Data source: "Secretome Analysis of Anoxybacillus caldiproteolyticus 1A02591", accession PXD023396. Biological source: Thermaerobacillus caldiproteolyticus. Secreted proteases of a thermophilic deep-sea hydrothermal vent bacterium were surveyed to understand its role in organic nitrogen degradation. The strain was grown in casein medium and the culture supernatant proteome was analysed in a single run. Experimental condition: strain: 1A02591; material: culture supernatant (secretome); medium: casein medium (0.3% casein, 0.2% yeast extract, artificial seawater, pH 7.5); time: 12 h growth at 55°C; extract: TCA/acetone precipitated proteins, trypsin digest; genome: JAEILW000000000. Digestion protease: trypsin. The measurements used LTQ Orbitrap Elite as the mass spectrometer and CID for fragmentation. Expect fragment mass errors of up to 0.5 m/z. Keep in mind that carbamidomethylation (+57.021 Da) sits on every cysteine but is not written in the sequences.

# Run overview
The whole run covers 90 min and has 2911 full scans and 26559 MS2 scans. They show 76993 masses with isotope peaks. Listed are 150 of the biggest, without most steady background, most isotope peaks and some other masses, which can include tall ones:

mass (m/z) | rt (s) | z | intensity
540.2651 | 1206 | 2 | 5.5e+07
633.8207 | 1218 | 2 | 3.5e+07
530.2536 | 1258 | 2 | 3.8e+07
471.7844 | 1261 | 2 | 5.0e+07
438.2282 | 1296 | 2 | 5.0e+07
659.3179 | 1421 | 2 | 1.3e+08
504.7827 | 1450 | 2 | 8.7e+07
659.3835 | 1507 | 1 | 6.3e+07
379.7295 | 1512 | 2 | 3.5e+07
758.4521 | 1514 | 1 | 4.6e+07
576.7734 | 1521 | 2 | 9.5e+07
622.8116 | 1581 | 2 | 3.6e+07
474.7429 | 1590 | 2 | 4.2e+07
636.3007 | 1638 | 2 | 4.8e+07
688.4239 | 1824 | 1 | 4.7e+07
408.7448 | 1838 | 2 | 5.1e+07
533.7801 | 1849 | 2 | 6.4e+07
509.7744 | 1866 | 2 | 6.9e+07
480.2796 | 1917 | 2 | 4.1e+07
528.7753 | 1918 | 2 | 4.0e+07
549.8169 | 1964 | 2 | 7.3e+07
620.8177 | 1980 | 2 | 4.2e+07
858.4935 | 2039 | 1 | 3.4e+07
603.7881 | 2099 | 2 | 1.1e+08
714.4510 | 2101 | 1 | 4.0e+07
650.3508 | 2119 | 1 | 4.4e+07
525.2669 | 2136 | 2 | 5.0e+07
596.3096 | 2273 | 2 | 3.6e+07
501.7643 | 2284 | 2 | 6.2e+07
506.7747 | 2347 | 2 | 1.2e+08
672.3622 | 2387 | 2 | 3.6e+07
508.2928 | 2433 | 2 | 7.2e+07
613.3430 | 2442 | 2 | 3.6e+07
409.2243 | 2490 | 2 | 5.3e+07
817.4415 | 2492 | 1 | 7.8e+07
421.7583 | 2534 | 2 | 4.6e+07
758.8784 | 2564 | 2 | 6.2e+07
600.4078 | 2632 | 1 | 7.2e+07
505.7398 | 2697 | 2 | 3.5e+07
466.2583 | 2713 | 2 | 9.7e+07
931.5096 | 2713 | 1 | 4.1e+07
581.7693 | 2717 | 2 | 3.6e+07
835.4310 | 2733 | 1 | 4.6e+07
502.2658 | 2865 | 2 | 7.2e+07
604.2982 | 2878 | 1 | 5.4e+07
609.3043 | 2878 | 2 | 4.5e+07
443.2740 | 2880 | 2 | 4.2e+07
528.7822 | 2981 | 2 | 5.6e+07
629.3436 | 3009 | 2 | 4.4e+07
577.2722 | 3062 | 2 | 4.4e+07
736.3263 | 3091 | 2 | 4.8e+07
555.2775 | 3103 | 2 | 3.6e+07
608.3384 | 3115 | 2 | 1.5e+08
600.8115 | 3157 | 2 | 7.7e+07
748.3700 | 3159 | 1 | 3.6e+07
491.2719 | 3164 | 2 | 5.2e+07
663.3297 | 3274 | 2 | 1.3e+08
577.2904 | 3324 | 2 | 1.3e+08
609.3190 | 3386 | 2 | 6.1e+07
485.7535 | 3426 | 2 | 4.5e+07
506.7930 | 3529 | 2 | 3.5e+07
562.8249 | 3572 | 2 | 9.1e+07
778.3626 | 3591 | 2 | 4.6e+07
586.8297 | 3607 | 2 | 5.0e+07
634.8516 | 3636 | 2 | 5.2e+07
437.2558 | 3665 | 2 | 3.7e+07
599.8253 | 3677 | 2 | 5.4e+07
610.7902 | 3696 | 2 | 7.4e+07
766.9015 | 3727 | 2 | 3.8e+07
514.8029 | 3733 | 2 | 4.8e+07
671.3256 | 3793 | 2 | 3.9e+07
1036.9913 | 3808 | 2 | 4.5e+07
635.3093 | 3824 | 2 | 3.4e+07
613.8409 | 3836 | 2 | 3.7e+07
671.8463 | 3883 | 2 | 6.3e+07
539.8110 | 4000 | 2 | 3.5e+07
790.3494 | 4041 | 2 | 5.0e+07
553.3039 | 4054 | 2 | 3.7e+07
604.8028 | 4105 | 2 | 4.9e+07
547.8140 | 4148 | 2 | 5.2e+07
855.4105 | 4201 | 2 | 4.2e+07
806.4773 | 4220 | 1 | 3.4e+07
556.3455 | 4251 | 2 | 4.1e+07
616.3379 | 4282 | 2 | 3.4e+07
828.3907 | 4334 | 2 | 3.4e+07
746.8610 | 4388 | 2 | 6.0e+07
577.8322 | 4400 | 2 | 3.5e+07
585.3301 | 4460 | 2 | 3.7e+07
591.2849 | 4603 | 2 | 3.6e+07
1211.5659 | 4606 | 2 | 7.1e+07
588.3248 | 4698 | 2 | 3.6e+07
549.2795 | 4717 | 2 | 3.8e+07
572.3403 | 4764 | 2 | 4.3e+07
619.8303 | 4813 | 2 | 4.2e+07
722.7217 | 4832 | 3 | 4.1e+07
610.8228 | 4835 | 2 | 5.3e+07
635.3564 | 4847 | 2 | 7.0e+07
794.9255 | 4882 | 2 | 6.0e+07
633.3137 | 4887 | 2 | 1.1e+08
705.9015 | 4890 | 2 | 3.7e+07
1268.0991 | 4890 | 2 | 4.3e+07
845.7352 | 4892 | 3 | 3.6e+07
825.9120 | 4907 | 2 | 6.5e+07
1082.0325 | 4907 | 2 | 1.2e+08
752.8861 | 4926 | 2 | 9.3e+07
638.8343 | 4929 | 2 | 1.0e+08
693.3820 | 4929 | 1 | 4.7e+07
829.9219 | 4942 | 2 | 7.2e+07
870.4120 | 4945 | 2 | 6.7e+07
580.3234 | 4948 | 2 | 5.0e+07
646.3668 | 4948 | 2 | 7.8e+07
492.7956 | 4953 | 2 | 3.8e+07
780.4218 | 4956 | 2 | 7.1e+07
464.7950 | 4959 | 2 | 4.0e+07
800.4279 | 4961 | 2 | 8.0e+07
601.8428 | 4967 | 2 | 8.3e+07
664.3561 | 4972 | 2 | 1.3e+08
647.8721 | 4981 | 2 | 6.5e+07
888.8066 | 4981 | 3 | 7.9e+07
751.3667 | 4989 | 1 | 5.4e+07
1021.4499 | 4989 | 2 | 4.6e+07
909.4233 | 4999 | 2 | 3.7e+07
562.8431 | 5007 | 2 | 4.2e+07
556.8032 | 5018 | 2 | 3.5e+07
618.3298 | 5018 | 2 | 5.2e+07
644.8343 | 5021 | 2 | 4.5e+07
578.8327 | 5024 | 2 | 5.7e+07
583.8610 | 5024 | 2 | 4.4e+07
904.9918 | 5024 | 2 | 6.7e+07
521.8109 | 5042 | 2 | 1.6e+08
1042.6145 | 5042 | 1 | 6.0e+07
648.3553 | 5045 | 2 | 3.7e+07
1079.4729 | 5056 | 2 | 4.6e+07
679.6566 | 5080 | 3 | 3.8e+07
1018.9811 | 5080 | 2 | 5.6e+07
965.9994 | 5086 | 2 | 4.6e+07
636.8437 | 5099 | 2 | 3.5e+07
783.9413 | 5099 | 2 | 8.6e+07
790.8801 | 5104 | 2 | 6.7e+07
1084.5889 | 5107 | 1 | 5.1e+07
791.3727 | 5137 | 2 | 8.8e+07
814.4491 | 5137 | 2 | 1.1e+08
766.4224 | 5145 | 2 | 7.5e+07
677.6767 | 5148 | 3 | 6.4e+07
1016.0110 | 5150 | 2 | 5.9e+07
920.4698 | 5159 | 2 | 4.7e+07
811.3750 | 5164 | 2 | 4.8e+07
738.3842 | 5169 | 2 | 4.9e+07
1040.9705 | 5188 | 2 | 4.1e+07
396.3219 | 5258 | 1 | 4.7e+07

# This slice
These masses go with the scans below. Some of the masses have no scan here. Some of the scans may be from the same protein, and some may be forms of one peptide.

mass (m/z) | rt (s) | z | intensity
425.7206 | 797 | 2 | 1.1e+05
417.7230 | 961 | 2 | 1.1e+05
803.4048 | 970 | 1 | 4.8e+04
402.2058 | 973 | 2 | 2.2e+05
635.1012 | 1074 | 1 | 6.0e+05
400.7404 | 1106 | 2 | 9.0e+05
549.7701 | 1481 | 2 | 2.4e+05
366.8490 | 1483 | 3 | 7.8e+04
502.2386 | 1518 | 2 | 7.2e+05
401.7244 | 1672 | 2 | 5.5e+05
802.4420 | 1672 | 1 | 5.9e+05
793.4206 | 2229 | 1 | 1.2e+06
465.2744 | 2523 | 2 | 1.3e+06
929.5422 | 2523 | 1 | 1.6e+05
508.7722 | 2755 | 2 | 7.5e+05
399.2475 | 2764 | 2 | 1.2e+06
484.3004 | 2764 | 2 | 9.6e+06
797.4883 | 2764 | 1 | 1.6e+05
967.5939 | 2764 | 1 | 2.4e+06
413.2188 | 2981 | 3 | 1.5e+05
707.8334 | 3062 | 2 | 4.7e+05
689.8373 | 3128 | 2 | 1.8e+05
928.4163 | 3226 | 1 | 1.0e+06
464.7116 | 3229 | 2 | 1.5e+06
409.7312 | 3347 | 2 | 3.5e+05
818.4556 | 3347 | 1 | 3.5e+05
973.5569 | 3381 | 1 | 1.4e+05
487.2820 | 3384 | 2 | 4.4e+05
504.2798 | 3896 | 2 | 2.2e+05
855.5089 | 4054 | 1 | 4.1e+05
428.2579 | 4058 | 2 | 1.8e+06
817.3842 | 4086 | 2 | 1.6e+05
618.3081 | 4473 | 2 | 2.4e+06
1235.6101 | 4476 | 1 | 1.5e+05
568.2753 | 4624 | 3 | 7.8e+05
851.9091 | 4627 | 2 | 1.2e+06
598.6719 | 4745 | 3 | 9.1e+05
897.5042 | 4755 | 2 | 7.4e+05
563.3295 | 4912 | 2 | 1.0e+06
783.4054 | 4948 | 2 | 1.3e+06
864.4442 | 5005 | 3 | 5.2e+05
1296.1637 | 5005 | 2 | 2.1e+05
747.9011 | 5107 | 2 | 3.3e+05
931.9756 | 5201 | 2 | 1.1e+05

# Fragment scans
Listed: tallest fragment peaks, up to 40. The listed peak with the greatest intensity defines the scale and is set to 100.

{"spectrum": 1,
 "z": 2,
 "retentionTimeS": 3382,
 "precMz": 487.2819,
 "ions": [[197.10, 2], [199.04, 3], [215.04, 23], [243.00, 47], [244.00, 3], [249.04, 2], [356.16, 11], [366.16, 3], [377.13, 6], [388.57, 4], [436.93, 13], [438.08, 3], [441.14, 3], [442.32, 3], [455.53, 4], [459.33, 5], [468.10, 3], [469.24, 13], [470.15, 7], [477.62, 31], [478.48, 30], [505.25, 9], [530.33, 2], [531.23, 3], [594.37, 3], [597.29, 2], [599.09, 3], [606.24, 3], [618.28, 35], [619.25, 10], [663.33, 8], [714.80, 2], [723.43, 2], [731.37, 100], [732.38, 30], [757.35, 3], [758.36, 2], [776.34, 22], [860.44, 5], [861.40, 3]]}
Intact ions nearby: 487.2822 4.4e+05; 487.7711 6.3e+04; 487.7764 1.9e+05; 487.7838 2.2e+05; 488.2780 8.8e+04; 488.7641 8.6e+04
Fragment annotation: a2 215.04; b2 243.00; b3 356.16; y6^2 366.16; y3 377.13; b4 469.24; y4 505.25; b5 597.29; y5 618.28; y5 isotope 619.25; y6 731.37; y6 isotope 732.38; y7 860.44; y7 isotope 861.40
Peptide matches:
  LEILQTEK (prob. 99%)

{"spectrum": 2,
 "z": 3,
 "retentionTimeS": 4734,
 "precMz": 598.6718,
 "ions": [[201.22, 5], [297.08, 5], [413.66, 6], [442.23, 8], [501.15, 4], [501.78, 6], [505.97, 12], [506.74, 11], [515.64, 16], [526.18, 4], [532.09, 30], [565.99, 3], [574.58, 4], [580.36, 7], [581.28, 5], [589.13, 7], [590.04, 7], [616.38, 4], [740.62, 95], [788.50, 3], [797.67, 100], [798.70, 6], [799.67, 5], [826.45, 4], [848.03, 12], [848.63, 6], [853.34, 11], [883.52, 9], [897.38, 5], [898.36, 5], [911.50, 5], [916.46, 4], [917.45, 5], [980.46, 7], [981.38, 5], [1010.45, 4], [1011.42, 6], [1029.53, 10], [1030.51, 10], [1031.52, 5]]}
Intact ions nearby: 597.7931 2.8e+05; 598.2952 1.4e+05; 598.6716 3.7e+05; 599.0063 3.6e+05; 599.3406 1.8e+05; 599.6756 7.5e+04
Fragment annotation: b2 201.22; b3-H2O 297.08; y8^2 442.23; y14^3 532.09; b11^2 590.04; y5 616.38; y13^2 740.62; y14^2 797.67; y7 826.45; y15^2 848.03; y8 883.52; b8 911.50
Peptide matches:
  VTNPEKIEGPLQEVIK (prob. 90%)

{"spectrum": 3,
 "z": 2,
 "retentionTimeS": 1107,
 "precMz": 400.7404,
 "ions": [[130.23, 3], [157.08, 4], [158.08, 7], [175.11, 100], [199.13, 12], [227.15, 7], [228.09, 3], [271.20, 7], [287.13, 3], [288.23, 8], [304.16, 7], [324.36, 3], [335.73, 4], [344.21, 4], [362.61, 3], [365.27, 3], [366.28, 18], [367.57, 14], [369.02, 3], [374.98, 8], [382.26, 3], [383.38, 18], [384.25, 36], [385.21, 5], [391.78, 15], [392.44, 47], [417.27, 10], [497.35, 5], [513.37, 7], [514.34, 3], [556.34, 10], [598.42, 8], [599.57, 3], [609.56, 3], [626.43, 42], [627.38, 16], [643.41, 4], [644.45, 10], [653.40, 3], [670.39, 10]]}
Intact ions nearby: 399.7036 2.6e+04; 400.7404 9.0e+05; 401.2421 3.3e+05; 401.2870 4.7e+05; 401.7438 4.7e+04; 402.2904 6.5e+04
Fragment annotation: y1-H2O 157.08; y1-NH3 158.08; y1 175.11; b3 271.20; y2-NH3 287.13; y2 304.16; b4-H2O 366.28; b4 384.25; b4 isotope 385.21; p-H2O^2 391.78; y3 417.27; b5 497.35; y4-NH3 513.37; y4-NH3 isotope 514.34; a6 598.42; b6 626.43; y6 644.45
Peptide matches:
  RGGLLER (prob. 99%)

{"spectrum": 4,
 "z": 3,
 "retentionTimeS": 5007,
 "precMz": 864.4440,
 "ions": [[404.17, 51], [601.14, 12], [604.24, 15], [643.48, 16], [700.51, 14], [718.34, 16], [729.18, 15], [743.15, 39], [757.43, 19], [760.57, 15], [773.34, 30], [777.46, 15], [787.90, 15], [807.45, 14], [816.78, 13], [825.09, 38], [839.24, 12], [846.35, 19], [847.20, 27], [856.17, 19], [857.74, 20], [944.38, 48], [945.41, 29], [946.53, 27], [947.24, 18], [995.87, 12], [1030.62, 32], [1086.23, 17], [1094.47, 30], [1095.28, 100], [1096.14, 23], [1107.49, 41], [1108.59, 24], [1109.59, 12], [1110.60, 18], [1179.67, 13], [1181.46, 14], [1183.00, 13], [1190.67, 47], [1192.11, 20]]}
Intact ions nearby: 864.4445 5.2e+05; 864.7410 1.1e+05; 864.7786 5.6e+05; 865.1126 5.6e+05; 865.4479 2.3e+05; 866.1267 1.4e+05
Fragment annotation: y3 404.17; y5 604.24; b14^2 743.15; y7 760.57; y9 944.38; y9 isotope 945.41; b21^2 1094.47; y10 1107.49; y10 isotope 1108.59
Peptide matches:
  AKFPITNAEQLSLAYSPGVAEPCK (prob. 90%)

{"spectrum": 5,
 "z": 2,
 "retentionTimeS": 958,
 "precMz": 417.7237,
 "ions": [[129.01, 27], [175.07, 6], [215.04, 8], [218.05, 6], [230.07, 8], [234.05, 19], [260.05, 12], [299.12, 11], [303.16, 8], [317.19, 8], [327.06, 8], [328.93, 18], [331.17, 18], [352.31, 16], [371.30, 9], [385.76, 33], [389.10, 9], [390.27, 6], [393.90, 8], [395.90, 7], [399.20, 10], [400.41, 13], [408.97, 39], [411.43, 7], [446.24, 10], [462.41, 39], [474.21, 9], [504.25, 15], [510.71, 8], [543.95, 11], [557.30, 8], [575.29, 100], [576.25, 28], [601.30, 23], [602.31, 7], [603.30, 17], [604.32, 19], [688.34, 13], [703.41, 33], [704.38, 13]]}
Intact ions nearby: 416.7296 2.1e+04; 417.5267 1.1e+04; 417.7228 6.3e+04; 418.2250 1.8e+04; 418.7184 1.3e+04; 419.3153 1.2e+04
Fragment annotation: y1-H2O 129.01; y2 218.05; b2 260.05; y3-H2O 299.12; y3 317.19; y6^2 352.31; b3 389.10; p-H2O^2 408.97; y4 446.24; y5-H2O 557.30; y5 575.29; y5 isotope 576.25; b6 688.34; y6 703.41; y6 isotope 704.38
Peptide matches:
  MKEEVAK (prob. 99%)

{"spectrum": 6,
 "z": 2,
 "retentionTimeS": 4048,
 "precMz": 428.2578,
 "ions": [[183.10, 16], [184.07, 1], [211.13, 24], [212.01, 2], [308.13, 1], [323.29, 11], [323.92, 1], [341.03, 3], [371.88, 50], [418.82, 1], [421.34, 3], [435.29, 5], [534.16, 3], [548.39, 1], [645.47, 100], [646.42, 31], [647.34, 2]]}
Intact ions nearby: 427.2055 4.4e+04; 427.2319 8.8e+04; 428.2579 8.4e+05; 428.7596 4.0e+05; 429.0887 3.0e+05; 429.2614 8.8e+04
Fragment annotation: a2 183.10; b2 211.13; y5^2 323.29; y6^2 371.88; b4 421.34; y3 435.29; y4 548.39; y5 645.47; y5 isotope 646.42
Peptide matches:
  LPPLPYR (prob. 99%)

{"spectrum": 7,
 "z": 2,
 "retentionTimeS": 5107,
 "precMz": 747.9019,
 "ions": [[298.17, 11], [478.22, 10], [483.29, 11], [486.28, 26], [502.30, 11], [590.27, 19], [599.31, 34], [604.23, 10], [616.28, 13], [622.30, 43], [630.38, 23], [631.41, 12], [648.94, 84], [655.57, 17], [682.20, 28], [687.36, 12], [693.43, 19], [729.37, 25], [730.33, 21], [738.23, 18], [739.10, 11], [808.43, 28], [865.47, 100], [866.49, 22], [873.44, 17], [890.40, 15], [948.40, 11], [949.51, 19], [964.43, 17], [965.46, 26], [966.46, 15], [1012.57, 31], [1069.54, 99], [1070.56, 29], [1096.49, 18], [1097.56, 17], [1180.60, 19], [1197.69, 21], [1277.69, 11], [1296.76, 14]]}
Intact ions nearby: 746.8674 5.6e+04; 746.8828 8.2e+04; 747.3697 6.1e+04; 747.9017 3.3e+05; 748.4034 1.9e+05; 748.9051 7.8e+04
Fragment annotation: b3 298.17; y4 478.22; b5 483.29; y12^2 599.31; y6 622.30; b6 630.38; b6 isotope 631.41; y13^2 648.94; b7 687.36; y7 693.43; y8 808.43; y9 865.47; y9 isotope 866.49; b9 873.44; y10 1012.57; y11 1069.54; y11 isotope 1070.56; y12-NH3 1180.60; y12 1197.69; b13 1277.69; y13 1296.76
Peptide matches:
  VVVQGFGN[+0.9840]AGSFLAK (prob. 99%)

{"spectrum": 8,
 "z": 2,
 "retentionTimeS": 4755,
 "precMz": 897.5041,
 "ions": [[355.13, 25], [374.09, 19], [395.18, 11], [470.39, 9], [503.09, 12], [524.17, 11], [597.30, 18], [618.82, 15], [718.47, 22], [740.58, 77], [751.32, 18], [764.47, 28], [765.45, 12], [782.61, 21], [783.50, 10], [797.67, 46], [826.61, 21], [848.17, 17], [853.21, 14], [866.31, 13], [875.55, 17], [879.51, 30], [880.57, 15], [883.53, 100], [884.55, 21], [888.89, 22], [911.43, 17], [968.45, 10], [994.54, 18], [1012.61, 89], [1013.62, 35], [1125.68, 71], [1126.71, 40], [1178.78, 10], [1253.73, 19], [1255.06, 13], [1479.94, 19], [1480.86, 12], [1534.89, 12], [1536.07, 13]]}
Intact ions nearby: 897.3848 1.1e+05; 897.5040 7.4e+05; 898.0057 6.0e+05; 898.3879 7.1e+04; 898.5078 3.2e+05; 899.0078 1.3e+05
Same neutral mass as scan 2, in a different charge state and at about the same time. Recurring here: that scan's b8, y7, y8, y13^2, y14^2 and y15^2.
Fragment annotation: b4-NH3 395.18; y4-H2O 470.39; b5-NH3 524.17; b13^2 718.47; y13^2 740.58; b7-H2O 764.47; b7 782.61; b7 isotope 783.50; y14^2 797.67; y7 826.61; y15^2 848.17; y8 883.53; y8 isotope 884.55; b8 911.43; b9 968.45; y9-H2O 994.54; y9 1012.61; y9 isotope 1013.62; y10 1125.68; y10 isotope 1126.71; b11 1178.78; y11 1253.73; y13 1479.94; y13 isotope 1480.86; b14 1534.89; b14 isotope 1536.07
Peptide matches:
  VTNPEKIEGPLQEVIK (prob. 99%)

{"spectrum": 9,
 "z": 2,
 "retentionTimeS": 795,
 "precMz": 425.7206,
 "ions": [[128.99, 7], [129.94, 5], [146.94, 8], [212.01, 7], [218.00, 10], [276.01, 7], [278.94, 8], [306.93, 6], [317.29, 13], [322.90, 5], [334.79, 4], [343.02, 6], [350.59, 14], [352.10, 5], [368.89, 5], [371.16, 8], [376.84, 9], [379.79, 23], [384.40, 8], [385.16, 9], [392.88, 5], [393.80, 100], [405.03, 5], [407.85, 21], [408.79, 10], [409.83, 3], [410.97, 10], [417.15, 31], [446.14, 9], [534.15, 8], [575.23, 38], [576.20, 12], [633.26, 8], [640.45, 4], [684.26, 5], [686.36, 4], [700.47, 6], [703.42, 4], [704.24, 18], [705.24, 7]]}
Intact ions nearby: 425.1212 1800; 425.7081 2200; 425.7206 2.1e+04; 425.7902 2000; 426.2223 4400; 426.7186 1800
Compared with scan 5, the neutral mass is about 15.99 Da heavier. Recurring here: that scan's y2, y4, y5, y6 and y6^2. Shifted by that mass: that scan's b2 to 276.01, b3 to 405.03, b6 to 704.24.
Fragment annotation: y1-H2O 128.99; y1 146.94; y2 218.00; b2 276.01; y3 or b5^2 317.29; y6^2 352.10; b3 405.03; y4 446.14; b4 534.15; y5 575.23; y5 isotope 576.20; b5 633.26; y6 703.42; b6 704.24; b6 isotope 705.24
Peptide matches:
  M[+15.9949]KEEVAK (prob. 99%)

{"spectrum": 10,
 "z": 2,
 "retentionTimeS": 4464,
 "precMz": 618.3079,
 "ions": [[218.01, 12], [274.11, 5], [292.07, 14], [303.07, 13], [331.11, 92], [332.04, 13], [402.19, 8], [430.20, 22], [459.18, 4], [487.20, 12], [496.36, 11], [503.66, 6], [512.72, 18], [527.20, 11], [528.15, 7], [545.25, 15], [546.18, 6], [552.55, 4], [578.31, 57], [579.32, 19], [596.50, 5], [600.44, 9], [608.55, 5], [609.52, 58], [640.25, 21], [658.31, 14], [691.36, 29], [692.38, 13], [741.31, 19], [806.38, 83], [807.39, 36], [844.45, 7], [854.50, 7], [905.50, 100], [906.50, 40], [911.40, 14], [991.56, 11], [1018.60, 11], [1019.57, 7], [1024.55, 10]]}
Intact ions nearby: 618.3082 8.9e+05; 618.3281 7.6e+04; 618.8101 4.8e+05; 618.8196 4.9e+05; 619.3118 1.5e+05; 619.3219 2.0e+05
Fragment annotation: b2 218.01; a3 303.07; b3 331.11; a4 402.19; b4 430.20; b5-H2O 527.20; b5 545.25; b5 isotope 546.18; y6 578.31; y6 isotope 579.32; p-H2O^2 609.52; b6-H2O 640.25; b6 658.31; y7 691.36; y7 isotope 692.38; y8 806.38; y8 isotope 807.39; y9 905.50; y9 isotope 906.50; y10 1018.60; y10 isotope 1019.57
Peptide matches:
  CGIVDLPYGGGK (prob. 90%)

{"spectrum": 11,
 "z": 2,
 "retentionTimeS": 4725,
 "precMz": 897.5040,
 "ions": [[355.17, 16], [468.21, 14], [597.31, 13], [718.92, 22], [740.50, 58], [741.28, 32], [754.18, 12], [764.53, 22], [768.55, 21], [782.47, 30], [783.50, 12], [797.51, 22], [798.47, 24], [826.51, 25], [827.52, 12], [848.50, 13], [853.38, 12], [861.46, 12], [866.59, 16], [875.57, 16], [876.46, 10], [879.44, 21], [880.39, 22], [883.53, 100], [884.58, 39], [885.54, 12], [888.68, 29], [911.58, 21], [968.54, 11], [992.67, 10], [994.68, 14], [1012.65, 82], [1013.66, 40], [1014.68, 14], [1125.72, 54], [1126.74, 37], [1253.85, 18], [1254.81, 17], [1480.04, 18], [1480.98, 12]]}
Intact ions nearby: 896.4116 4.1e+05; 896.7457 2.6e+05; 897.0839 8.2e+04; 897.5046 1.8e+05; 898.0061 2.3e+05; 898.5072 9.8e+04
Same neutral mass as scan 2, in a different charge state and at about the same time. Recurring here: scan 2's b8, y7, y8, y13^2 and y14^2.
Fragment annotation: y13^2 740.50; b7-H2O 764.53; b7 782.47; b7 isotope 783.50; y14^2 797.51; y7 826.51; y7 isotope 827.52; y8-NH3 866.59; y8 883.53; y8 isotope 884.58; p-H2O^2 888.68; b8 911.58; b9 968.54; y9-H2O 994.68; y9 1012.65; y9 isotope 1013.66; y10 1125.72; y10 isotope 1126.74; y11 1253.85; y11 isotope 1254.81; y13 1480.04; y13 isotope 1480.98
Peptide matches:
  VTNPEKIEGPLQEVIK (prob. 90%)

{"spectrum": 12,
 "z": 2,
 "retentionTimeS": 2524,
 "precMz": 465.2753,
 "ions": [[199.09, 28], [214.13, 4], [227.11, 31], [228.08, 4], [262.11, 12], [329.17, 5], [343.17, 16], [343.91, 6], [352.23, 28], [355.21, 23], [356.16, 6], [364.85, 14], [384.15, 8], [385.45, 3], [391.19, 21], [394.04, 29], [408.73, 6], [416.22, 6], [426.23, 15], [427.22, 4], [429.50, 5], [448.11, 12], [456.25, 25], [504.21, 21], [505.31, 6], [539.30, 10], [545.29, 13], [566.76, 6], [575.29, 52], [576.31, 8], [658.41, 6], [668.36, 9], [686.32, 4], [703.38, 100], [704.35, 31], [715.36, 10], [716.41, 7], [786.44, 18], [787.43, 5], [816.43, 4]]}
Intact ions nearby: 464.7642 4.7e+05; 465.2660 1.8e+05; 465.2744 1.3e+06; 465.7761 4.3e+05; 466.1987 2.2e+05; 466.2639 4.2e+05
Fragment annotation: a2 199.09; b2 227.11; y2 262.11; y6-H2O^2 343.17; y6^2 352.23; b3 355.21; b3 isotope 356.16; y3 391.19; y7^2 408.73; b4 426.23; b4 isotope 427.22; p-H2O^2 456.25; y4 504.21; y4 isotope 505.31; b5 539.30; y5 575.29; y5 isotope 576.31; b6 668.36; y6-NH3 686.32; y6 703.38; y6 isotope 704.35; y7 816.43
Peptide matches:
  IIQAIESR (prob. 99%)

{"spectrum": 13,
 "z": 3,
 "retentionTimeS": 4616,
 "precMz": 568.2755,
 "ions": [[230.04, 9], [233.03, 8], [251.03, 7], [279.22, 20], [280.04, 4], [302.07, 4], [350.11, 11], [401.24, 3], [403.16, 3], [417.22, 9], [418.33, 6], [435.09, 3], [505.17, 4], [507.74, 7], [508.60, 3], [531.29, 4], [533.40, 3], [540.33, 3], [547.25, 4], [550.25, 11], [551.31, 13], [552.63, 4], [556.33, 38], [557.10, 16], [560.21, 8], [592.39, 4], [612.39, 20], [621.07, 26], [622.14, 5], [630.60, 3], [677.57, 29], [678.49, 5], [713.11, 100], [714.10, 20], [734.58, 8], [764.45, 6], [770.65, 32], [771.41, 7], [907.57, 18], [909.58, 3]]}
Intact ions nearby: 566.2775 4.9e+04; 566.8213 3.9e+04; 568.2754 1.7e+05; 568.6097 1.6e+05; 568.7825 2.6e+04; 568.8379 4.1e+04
Fragment annotation: b2 279.22; b3 350.11; y3-H2O 401.24; y8^2 507.74; y4-NH3 531.29; y9^2 556.33; b5 592.39; y10^2 621.07; y11^2 or y5 677.57; y12^2 713.11; y6 764.45; y13^2 770.65
Peptide matches:
  YDALEPHISEEIMR (prob. 99%)

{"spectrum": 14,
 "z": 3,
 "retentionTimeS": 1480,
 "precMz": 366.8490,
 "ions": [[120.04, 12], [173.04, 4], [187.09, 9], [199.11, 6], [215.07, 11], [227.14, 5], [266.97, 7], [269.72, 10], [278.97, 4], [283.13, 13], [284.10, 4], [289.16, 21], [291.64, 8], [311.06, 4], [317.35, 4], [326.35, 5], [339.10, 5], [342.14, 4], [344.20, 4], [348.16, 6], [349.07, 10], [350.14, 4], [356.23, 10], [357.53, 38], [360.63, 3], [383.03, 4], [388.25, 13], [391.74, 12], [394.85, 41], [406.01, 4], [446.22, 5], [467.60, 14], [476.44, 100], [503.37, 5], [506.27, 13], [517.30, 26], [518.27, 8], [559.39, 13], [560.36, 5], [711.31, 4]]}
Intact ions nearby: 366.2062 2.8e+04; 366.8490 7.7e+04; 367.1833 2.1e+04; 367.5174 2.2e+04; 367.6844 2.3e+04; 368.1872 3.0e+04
Fragment annotation: imm. F 120.04; y2 289.16; b4^2 291.64; b2 311.06; b5^2 356.23; y3 388.25; y6^2 394.85; b6^2 406.01; y7^2 476.44; y4 517.30; y4 isotope 518.27; b5 711.31
Peptide matches:
  FYRDEVNR (prob. 99%)

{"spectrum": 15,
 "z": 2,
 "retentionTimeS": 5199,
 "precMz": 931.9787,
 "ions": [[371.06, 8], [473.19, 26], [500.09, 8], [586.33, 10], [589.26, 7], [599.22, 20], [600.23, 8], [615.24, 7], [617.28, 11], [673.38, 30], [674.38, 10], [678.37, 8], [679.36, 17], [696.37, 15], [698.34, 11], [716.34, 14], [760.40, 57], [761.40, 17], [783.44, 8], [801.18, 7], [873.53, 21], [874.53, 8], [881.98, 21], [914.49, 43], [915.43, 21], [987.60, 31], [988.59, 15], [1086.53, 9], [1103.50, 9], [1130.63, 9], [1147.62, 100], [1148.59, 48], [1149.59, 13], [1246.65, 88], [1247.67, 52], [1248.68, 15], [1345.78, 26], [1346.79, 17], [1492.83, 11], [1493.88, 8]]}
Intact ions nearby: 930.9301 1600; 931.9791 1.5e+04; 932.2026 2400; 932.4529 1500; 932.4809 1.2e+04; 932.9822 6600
Fragment annotation: b4 371.06; y4 473.19; b5-H2O 500.09; y5 586.33; a6 589.26; b6-H2O 599.22; b6 617.28; y6 673.38; y6 isotope 674.38; b7-H2O 698.34; b7 716.34; y7 760.40; y7 isotope 761.40; y8 873.53; y8 isotope 874.53; y9 987.60; y9 isotope 988.59; b10-NH3 1086.53; b10 1103.50; y10-NH3 1130.63; y10 1147.62; y10 isotope 1148.59; y11 1246.65; y11 isotope 1247.67; y12 1345.78; y12 isotope 1346.79; y13 1492.83; y13 isotope 1493.88
Peptide matches:
  TPGDFVVCNLSSINLAR (prob. 99%)

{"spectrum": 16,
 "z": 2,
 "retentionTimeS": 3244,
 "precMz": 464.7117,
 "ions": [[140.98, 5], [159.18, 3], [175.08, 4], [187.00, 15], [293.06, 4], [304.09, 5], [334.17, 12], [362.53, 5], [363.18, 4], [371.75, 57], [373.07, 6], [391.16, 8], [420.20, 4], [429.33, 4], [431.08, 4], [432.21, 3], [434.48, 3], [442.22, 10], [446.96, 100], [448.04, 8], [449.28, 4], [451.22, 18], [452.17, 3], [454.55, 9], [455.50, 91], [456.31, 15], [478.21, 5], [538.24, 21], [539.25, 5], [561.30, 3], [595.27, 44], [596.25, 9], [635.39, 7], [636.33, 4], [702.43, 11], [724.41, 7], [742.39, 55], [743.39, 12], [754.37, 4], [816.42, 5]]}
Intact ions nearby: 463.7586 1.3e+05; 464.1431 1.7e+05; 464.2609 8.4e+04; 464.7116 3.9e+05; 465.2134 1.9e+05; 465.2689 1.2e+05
Fragment annotation: a2 159.18; y1 175.08; b2 187.00; y2 304.09; b3 334.17; y6^2 371.75; b4-H2O 373.07; b4 391.16; y7^2 429.33; y3 451.22; y3 isotope 452.17; p-H2O^2 455.50; b5 478.21; y4 538.24; y4 isotope 539.25; y5 595.27; y5 isotope 596.25; y6-H2O 724.41; y6 742.39; y6 isotope 743.39; b7 754.37
Peptide matches:
  ADFGSFER (prob. 99%)

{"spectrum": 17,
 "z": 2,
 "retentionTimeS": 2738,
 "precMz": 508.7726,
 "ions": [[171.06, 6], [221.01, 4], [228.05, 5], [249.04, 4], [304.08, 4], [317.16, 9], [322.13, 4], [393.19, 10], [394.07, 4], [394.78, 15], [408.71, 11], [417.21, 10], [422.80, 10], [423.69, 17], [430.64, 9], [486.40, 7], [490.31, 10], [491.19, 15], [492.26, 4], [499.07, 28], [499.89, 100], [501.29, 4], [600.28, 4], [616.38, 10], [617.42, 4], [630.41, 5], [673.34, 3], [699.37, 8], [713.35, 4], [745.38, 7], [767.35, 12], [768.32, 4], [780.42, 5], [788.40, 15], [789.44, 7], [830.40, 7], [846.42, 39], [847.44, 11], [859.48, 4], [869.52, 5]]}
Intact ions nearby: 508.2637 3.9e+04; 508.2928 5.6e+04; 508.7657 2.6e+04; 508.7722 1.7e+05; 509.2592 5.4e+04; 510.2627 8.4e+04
Fragment annotation: b2 171.06; y2 304.08; y3 417.21; y7^2 423.69; p-H2O^2 499.89; b5 501.29; b6 600.28; y5 630.41; b7 713.35; y6 745.38; y7 846.42; y7 isotope 847.44
Peptide matches:
  AVTDNVLER (prob. 99%)

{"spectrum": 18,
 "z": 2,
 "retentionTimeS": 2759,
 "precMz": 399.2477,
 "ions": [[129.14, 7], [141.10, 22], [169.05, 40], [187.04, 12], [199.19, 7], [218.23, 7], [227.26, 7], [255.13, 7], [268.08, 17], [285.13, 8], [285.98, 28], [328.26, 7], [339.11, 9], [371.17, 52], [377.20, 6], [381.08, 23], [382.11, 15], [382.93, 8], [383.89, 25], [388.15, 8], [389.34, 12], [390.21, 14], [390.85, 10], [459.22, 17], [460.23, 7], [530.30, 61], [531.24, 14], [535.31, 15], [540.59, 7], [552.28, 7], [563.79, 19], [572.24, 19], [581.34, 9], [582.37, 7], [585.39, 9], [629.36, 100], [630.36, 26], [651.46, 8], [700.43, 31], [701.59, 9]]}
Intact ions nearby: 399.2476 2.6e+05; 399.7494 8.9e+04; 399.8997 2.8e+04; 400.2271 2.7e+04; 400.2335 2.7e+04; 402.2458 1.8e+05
Fragment annotation: y1-H2O 129.14; a2 141.10; b2 169.05; y2 218.23; b3 268.08; b4 339.11; y4-NH3 371.17; y4 388.15; p-H2O^2 390.21; y5 459.22; y5 isotope 460.23; y6 530.30; y6 isotope 531.24; a7 552.28; y7 629.36; y7 isotope 630.36; b8 651.46; y8 700.43; y8 isotope 701.59
Peptide matches:
  PAVAAAVAK (prob. 99%)

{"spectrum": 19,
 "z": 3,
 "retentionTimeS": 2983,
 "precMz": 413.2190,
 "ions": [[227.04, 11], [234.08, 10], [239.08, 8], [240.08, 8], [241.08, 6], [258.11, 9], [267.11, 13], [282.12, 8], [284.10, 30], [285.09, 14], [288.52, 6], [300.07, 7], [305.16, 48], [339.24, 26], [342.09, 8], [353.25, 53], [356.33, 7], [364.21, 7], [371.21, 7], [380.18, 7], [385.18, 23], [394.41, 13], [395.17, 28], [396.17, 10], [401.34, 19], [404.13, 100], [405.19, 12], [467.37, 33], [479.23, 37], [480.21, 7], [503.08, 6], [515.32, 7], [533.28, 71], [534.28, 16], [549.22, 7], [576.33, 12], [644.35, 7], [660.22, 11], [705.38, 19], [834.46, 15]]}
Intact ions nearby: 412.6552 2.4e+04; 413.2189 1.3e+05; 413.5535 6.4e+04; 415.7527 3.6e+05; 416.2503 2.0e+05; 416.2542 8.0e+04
Fragment annotation: y2 234.08; y5-H2O^2 258.11; y5^2 267.11; b5^2 288.52; y3 305.16; b6^2 353.25; b3 364.21; y7-H2O^2 371.21; y7^2 380.18; y4 404.13; y4 isotope 405.19; b8^2 467.37; b4 479.23; b4 isotope 480.21; y5-H2O 515.32; y5 533.28; y5 isotope 534.28; b5 576.33; y6-H2O 644.35; b6 705.38; b7 834.46
Peptide matches:
  IHIDPEEVASK (prob. 99%)

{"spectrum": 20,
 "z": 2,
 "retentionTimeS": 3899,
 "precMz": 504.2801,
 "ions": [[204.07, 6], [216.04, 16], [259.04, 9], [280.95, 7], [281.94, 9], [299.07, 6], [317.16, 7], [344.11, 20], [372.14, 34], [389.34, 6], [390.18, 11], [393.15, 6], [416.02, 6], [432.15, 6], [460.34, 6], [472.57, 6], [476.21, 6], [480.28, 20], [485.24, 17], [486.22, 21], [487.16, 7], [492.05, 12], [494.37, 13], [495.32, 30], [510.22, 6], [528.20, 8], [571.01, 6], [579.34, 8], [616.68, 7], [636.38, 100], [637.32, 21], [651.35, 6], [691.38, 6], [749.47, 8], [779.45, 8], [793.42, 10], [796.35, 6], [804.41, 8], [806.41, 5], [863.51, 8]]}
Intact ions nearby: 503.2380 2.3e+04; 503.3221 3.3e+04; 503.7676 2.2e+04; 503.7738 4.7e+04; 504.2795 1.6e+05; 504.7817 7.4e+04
Fragment annotation: y2 204.07; b4 259.04; y3 317.16; b5 372.14; y9^2 432.15; y4 480.28; p-H2O^2 495.32; b7-H2O 510.22; b7 528.20; y5 579.34; y6 636.38; y6 isotope 637.32; b8 691.38; y7 749.47; b9 804.41; y8 806.41; y9 863.51
Peptide matches:
  SGGGIGVYLGK (prob. 99%)

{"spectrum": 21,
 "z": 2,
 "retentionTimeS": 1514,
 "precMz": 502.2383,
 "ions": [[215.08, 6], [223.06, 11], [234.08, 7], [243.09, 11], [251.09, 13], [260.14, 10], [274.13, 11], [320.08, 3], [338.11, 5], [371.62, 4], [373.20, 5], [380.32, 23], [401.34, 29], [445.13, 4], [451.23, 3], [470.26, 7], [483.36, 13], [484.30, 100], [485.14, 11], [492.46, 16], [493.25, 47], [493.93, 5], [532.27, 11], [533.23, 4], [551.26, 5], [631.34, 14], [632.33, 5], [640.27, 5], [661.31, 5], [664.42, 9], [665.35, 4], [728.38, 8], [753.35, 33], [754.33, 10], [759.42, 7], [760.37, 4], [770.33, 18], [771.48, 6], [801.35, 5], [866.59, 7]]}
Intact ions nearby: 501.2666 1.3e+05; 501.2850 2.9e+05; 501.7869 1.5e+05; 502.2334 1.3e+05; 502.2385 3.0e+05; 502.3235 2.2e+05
Fragment annotation: a2 223.06; y2 234.08; b2 251.09; p-H2O^2 493.25; y5 640.27; y6 753.35; y6 isotope 754.33; b6 770.33; b6 isotope 771.48; y7 866.59
Peptide matches:
  HIIMCDSK (prob. 75%)

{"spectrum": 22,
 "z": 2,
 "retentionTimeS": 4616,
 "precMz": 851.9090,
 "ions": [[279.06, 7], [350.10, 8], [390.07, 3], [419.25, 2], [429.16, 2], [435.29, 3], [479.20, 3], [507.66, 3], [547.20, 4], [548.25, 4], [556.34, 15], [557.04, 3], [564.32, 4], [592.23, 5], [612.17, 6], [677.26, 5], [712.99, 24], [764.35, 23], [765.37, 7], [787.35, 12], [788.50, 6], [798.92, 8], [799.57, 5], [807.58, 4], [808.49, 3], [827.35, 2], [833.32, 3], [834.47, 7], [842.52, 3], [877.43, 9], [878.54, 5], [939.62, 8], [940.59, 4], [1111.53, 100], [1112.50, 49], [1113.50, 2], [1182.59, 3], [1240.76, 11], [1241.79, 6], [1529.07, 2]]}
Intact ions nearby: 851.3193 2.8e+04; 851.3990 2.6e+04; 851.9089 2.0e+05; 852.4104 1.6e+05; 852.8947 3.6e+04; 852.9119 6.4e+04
Same neutral mass as scan 13, in a different charge state and at about the same time. The peaks in common include that scan's b2, b3, b5, y6, y8^2, y9^2 and y12^2.
Fragment annotation: b2 279.06; b3 350.10; y3 419.25; a4 435.29; y8^2 507.66; y9-H2O^2 547.20; y4 548.25; y9^2 556.34; a5 564.32; b5 592.23; y5 677.26; y12^2 712.99; y6 764.35; y6 isotope 765.37; y7 877.43; y7 isotope 878.54; b8 939.62; b8 isotope 940.59; y9 1111.53; y9 isotope 1112.50; y10 1240.76; y10 isotope 1241.79
Peptide matches:
  YDALEPHISEEIMR (prob. 99%)

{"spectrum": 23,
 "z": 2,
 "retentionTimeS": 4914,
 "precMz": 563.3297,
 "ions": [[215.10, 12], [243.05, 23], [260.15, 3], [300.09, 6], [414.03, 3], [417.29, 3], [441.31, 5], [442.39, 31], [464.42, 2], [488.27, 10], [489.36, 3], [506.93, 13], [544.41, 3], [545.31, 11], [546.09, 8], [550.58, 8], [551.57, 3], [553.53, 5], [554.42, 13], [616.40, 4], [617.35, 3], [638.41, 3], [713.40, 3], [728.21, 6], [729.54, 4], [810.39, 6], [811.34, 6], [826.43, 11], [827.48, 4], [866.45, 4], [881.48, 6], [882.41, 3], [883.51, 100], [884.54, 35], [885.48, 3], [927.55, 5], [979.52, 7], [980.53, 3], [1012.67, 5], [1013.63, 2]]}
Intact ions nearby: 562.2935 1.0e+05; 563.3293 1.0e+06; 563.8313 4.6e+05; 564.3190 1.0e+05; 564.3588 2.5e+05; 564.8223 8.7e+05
Relative to scan 11, this peptide measures about 668.35 Da lighter. Shared peaks include that scan's y7, y8 and y9. Moved by the same mass: scan 11's b8 to 243.05 (b2 here), b9 to 300.09 (b3 here).
Fragment annotation: a2 215.10; b2 243.05; y2 260.15; b3 300.09; y8^2 442.39; y4 488.27; y4 isotope 489.36; y9^2 506.93; p-H2O^2 554.42; y5 616.40; b6 638.41; y6 729.54; y7 826.43; y7 isotope 827.48; y8 883.51; y8 isotope 884.54; b9 979.52; b9 isotope 980.53; y9 1012.67; y9 isotope 1013.63
Peptide matches:
  IEGPLQEVIK (prob. 99%)

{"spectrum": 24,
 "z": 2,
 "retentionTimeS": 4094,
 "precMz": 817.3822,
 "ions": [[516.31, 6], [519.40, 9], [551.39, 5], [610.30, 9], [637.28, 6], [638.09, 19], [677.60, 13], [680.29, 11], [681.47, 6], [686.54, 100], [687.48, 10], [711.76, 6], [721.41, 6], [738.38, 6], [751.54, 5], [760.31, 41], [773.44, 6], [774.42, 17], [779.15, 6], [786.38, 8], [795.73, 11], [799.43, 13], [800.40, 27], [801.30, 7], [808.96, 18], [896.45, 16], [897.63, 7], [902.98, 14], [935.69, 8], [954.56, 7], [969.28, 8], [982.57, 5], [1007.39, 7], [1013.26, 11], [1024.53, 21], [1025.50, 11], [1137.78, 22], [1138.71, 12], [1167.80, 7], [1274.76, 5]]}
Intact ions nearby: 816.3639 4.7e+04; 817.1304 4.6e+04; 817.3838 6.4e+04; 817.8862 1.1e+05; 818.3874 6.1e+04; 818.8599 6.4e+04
Fragment annotation: y4 551.39; b5 610.30; y10^2 638.09; y11-H2O^2 677.60; y5 680.29; y5 isotope 681.47; y11^2 686.54; b6-NH3 721.41; b6 738.38; y12^2 760.31; y7 896.45; y7 isotope 897.63; b8 954.56; y8-NH3 1007.39; y8 1024.53; y8 isotope 1025.50; y9 1137.78; y9 isotope 1138.71; y10 1274.76
Peptide matches:
  DFPHLQTDEYVNR (prob. 99%)

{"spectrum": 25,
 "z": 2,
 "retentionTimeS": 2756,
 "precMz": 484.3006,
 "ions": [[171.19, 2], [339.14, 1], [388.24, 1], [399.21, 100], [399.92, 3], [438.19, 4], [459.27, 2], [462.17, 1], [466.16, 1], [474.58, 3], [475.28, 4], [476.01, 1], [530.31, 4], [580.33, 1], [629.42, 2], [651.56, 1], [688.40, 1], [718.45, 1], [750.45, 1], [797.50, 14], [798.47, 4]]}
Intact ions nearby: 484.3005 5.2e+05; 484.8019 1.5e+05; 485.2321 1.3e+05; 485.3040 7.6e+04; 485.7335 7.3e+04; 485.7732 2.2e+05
Relative to scan 18, the neutral mass is about 170.11 Da heavier. The two peak together, so the shorter may have broken off the longer in the ion source. The peaks in common include scan 18's y4, y6 and y7. Shifted by that mass: scan 18's b3 to 438.19 (b5 here).
Fragment annotation: y4 388.24; y9^2 399.21; b5 438.19; p-H2O^2 475.28; y6 530.31; b7 580.33; y7 629.42; b9 750.45; y9 797.50; y9 isotope 798.47
Peptide matches:
  VAPAVAAAVAK (prob. 99%)

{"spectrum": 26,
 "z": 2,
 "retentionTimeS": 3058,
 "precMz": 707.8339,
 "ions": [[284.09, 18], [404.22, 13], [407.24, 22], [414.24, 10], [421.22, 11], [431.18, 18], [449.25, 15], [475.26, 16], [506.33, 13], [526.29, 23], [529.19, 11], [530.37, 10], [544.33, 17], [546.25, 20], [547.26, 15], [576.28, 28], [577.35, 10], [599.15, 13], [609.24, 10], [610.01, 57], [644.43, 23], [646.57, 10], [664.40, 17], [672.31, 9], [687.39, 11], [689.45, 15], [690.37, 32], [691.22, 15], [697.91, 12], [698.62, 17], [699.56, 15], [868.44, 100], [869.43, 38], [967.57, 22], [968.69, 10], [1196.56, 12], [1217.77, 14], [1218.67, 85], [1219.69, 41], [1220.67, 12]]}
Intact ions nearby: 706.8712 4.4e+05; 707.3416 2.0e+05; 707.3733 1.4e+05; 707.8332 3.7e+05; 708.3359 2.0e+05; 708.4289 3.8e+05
Fragment annotation: y3 404.22; b4-NH3 431.18; y4 475.26; b5-H2O 529.19; b5 547.26; y5 576.28; y5 isotope 577.35; y11^2 672.31; y6-H2O 687.39; y7 868.44; y7 isotope 869.43; y8 967.57; y8 isotope 968.69; y10 1196.56
Peptide matches:
  AFN[+0.9840]NVYETAQTR (prob. 65%)
  AFNN[+0.9840]VYETAQTR (prob. 35%)
Same sequence; the site is what is uncertain.

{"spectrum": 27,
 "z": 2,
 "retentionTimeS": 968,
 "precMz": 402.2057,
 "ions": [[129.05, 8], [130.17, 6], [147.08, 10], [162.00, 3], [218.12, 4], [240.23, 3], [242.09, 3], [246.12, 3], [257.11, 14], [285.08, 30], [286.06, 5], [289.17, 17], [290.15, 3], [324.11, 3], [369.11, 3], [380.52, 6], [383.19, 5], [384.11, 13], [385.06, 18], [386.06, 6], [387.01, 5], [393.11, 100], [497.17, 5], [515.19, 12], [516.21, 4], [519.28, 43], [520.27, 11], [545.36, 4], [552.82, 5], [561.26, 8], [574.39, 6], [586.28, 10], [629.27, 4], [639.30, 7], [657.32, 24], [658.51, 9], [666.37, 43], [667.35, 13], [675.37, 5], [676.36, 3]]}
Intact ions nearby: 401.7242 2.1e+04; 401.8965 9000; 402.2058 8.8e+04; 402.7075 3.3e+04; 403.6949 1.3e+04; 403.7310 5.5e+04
Fragment annotation: y1-H2O 129.05; y1 147.08; y2 218.12; a2 257.11; b2 285.08; y3 289.17; p-H2O^2 393.11; b4-H2O 497.17; b4 515.19; b4 isotope 516.21; y5 519.28; y5 isotope 520.27; b5 586.28; a6 629.27; b6-H2O 639.30; b6 657.32; b6 isotope 658.51; y6 666.37; y6 isotope 667.35
Peptide matches:
  HFTEAAK (prob. 99%)

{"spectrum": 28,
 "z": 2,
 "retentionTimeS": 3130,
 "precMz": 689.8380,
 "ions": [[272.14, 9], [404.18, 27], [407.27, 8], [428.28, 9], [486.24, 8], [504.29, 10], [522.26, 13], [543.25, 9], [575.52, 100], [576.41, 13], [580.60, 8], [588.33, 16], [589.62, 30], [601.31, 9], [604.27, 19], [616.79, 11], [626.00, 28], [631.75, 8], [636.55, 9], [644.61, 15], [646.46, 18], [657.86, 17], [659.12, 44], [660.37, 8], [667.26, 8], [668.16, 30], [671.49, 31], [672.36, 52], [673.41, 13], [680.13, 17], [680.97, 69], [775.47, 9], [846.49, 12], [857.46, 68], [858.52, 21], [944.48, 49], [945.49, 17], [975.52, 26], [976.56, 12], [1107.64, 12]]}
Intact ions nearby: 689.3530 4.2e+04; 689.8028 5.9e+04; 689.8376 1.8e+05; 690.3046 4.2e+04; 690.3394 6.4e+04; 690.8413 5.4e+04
Against scan 4, the neutral mass is about 1212.65 Da lighter. Shared peaks include that scan's y3, y5, y9 and y10.
Fragment annotation: b3 272.14; y3 404.18; a4 407.27; b5-H2O 504.29; b5 522.26; b6-H2O 601.31; y5 604.27; y12^2 646.46; p-H2O^2 680.97; b8 775.47; b9 846.49; y8 857.46; y8 isotope 858.52; y9 944.48; y9 isotope 945.49; b10 975.52; b10 isotope 976.56; y10 1107.64
Peptide matches:
  SLAYSPGVAEPCK (prob. 99%)

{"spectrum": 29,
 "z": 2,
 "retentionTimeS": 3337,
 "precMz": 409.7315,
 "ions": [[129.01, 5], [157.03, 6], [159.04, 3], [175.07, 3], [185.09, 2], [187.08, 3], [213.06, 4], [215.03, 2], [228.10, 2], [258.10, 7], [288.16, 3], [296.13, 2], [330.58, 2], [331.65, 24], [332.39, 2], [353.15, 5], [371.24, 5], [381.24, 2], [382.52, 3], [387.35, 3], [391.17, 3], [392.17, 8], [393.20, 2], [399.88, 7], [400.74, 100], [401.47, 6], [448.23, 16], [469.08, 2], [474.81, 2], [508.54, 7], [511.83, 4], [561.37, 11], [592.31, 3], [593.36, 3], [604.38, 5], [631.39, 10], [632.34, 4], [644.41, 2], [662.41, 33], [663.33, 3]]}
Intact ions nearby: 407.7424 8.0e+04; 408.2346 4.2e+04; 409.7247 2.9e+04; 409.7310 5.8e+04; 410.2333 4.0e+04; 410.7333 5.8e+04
Fragment annotation: a2 129.01; y1 175.07; b3 258.10; y2 288.16; y5^2 331.65; b4-H2O 353.15; b4 371.24; p-H2O^2 400.74; y3 448.23; y4 561.37; y5 662.41; y5 isotope 663.33
Peptide matches:
  GVTICIR (prob. 99%)

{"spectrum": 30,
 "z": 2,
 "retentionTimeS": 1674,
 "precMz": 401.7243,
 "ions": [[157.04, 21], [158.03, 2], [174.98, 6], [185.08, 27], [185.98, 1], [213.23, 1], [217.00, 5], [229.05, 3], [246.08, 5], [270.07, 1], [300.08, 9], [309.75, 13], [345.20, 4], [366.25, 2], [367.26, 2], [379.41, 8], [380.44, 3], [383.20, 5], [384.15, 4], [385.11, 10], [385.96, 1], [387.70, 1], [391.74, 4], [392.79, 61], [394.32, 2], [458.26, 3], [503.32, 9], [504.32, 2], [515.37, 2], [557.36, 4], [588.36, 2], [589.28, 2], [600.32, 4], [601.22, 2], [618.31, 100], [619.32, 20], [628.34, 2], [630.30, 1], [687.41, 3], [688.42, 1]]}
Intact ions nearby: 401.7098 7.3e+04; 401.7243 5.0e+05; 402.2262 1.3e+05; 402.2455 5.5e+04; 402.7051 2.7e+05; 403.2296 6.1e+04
Fragment annotation: a2 or y1-H2O 157.04; y1 174.98; b2 185.08; y2-NH3 229.05; y2 246.08; b3 300.08; y6^2 309.75; y3 345.20; y7^2 366.25; b4-H2O 383.20; y4-NH3 385.11; y4-NH3 isotope 385.96; p-H2O^2 392.79; b5 458.26; y5 503.32; y5 isotope 504.32; b6 557.36; y6 618.31; y6 isotope 619.32
Peptide matches:
  AIDTGVAR (prob. 99%)

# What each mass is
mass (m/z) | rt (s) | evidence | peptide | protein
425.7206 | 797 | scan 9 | M[+15.9949]KEEVAK | Malate dehydrogenase (Oxaloacetate-decarboxylating) (A0A7V9Z4C8)
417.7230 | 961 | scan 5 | MKEEVAK | Malate dehydrogenase (Oxaloacetate-decarboxylating) (A0A7V9Z4C8)
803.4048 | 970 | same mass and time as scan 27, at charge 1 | HFTEAAK | superoxide dismutase (A0A7W0BX79)
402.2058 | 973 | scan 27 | HFTEAAK | superoxide dismutase (A0A7W0BX79)
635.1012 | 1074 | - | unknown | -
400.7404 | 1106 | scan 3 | RGGLLER | superoxide dismutase (A0A7W0BX79)
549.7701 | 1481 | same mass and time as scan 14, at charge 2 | FYRDEVNR | Ribonucleoside-diphosphate reductase (A0A7V9Z632)
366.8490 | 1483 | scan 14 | FYRDEVNR | Ribonucleoside-diphosphate reductase (A0A7V9Z632)
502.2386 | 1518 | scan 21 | HIIMCDSK (uncertain) | Malate dehydrogenase (Oxaloacetate-decarboxylating) (A0A7V9Z4C8), if the peptide is right
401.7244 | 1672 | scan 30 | AIDTGVAR | Malate dehydrogenase (Oxaloacetate-decarboxylating) (A0A7V9Z4C8)
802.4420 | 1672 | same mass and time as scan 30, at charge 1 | AIDTGVAR | Malate dehydrogenase (Oxaloacetate-decarboxylating) (A0A7V9Z4C8)
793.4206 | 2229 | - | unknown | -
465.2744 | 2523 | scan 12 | IIQAIESR | Ribonucleoside-diphosphate reductase (A0A7V9Z632)
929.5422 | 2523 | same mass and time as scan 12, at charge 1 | IIQAIESR | Ribonucleoside-diphosphate reductase (A0A7V9Z632)
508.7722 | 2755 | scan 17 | AVTDNVLER | Ribonucleoside-diphosphate reductase (A0A7V9Z632)
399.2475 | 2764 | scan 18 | PAVAAAVAK | Malate dehydrogenase (Oxaloacetate-decarboxylating) (A0A7V9Z4C8)
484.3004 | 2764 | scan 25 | VAPAVAAAVAK | Malate dehydrogenase (Oxaloacetate-decarboxylating) (A0A7V9Z4C8)
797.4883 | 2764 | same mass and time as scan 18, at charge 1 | PAVAAAVAK | Malate dehydrogenase (Oxaloacetate-decarboxylating) (A0A7V9Z4C8)
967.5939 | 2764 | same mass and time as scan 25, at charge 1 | VAPAVAAAVAK | Malate dehydrogenase (Oxaloacetate-decarboxylating) (A0A7V9Z4C8)
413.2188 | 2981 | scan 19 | IHIDPEEVASK | Malate dehydrogenase (Oxaloacetate-decarboxylating) (A0A7V9Z4C8)
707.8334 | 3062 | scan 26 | AFN[+0.9840]NVYETAQTR (site uncertain) | Glutamate dehydrogenase (A0A7V9Z6J8)
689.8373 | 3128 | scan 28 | SLAYSPGVAEPCK | Malate dehydrogenase (Oxaloacetate-decarboxylating) (A0A7V9Z4C8)
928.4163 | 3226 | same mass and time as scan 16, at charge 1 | ADFGSFER | superoxide dismutase (A0A7W0BX79)
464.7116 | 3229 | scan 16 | ADFGSFER | superoxide dismutase (A0A7W0BX79)
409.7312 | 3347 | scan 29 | GVTICIR | Glutamate dehydrogenase (A0A7V9Z6J8)
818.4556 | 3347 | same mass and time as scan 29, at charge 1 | GVTICIR | Glutamate dehydrogenase (A0A7V9Z6J8)
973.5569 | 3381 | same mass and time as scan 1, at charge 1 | LEILQTEK | superoxide dismutase (A0A7W0BX79)
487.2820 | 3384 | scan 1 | LEILQTEK | superoxide dismutase (A0A7W0BX79)
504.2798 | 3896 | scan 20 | SGGGIGVYLGK | Ribonucleoside-diphosphate reductase (A0A7V9Z632)
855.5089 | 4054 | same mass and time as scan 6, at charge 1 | LPPLPYR | superoxide dismutase (A0A7W0BX79)
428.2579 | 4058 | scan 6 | LPPLPYR | superoxide dismutase (A0A7W0BX79)
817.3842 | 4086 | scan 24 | DFPHLQTDEYVNR | Ribonucleoside-diphosphate reductase (A0A7V9Z632)
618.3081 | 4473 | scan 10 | CGIVDLPYGGGK | Glutamate dehydrogenase (A0A7V9Z6J8)
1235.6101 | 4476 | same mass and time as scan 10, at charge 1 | CGIVDLPYGGGK | Glutamate dehydrogenase (A0A7V9Z6J8)
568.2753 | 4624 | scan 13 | YDALEPHISEEIMR | superoxide dismutase (A0A7W0BX79)
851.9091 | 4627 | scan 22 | YDALEPHISEEIMR | superoxide dismutase (A0A7W0BX79)
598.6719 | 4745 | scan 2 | VTNPEKIEGPLQEVIK | Malate dehydrogenase (Oxaloacetate-decarboxylating) (A0A7V9Z4C8)
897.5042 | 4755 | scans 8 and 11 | VTNPEKIEGPLQEVIK | Malate dehydrogenase (Oxaloacetate-decarboxylating) (A0A7V9Z4C8)
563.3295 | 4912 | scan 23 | IEGPLQEVIK | Malate dehydrogenase (Oxaloacetate-decarboxylating) (A0A7V9Z4C8)
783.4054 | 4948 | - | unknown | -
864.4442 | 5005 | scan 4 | AKFPITNAEQLSLAYSPGVAEPCK | Malate dehydrogenase (Oxaloacetate-decarboxylating) (A0A7V9Z4C8)
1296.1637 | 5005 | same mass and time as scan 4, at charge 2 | AKFPITNAEQLSLAYSPGVAEPCK | Malate dehydrogenase (Oxaloacetate-decarboxylating) (A0A7V9Z4C8)
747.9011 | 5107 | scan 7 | VVVQGFGN[+0.9840]AGSFLAK | Glutamate dehydrogenase (A0A7V9Z6J8)
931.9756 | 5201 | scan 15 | TPGDFVVCNLSSINLAR | Ribonucleoside-diphosphate reductase (A0A7V9Z632)

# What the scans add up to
- Scans 1, 3, 6, 13, 16, 22 and 27: 6 peptides of superoxide dismutase (HNR31_000047, A0A7W0BX79, Thermaerobacillus caldiproteolyticus). These scans cover residues 89-109, 175-181, 184-191, 195-201 and 220-227 of its 288 residues.
- Scans 2, 4, 5, 8, 9, 11, 18, 19, 23, 25, 28 and 30: 9 peptides of Malate dehydrogenase (Oxaloacetate-decarboxylating) (HNR31_000546, A0A7V9Z4C8, Thermaerobacillus caldiproteolyticus). These scans cover residues 23-46, 232-254, 372-382 and 384-402 of its 410 residues. Scan 21 may belong here too.
- Scans 7, 10, 26 and 29: 4 peptides of Glutamate dehydrogenase (HNR31_001771, A0A7V9Z6J8, Thermaerobacillus caldiproteolyticus). These scans cover residues 106-117, 204-210, 225-239 and 388-399 of its 425 residues.
- Scans 12, 14, 15, 17, 20 and 24: 6 peptides of Ribonucleoside-diphosphate reductase (HNR31_001523, A0A7V9Z632, Thermaerobacillus caldiproteolyticus). These scans cover residues 35-55, 260-270, 432-439 and 482-507 of its 761 residues.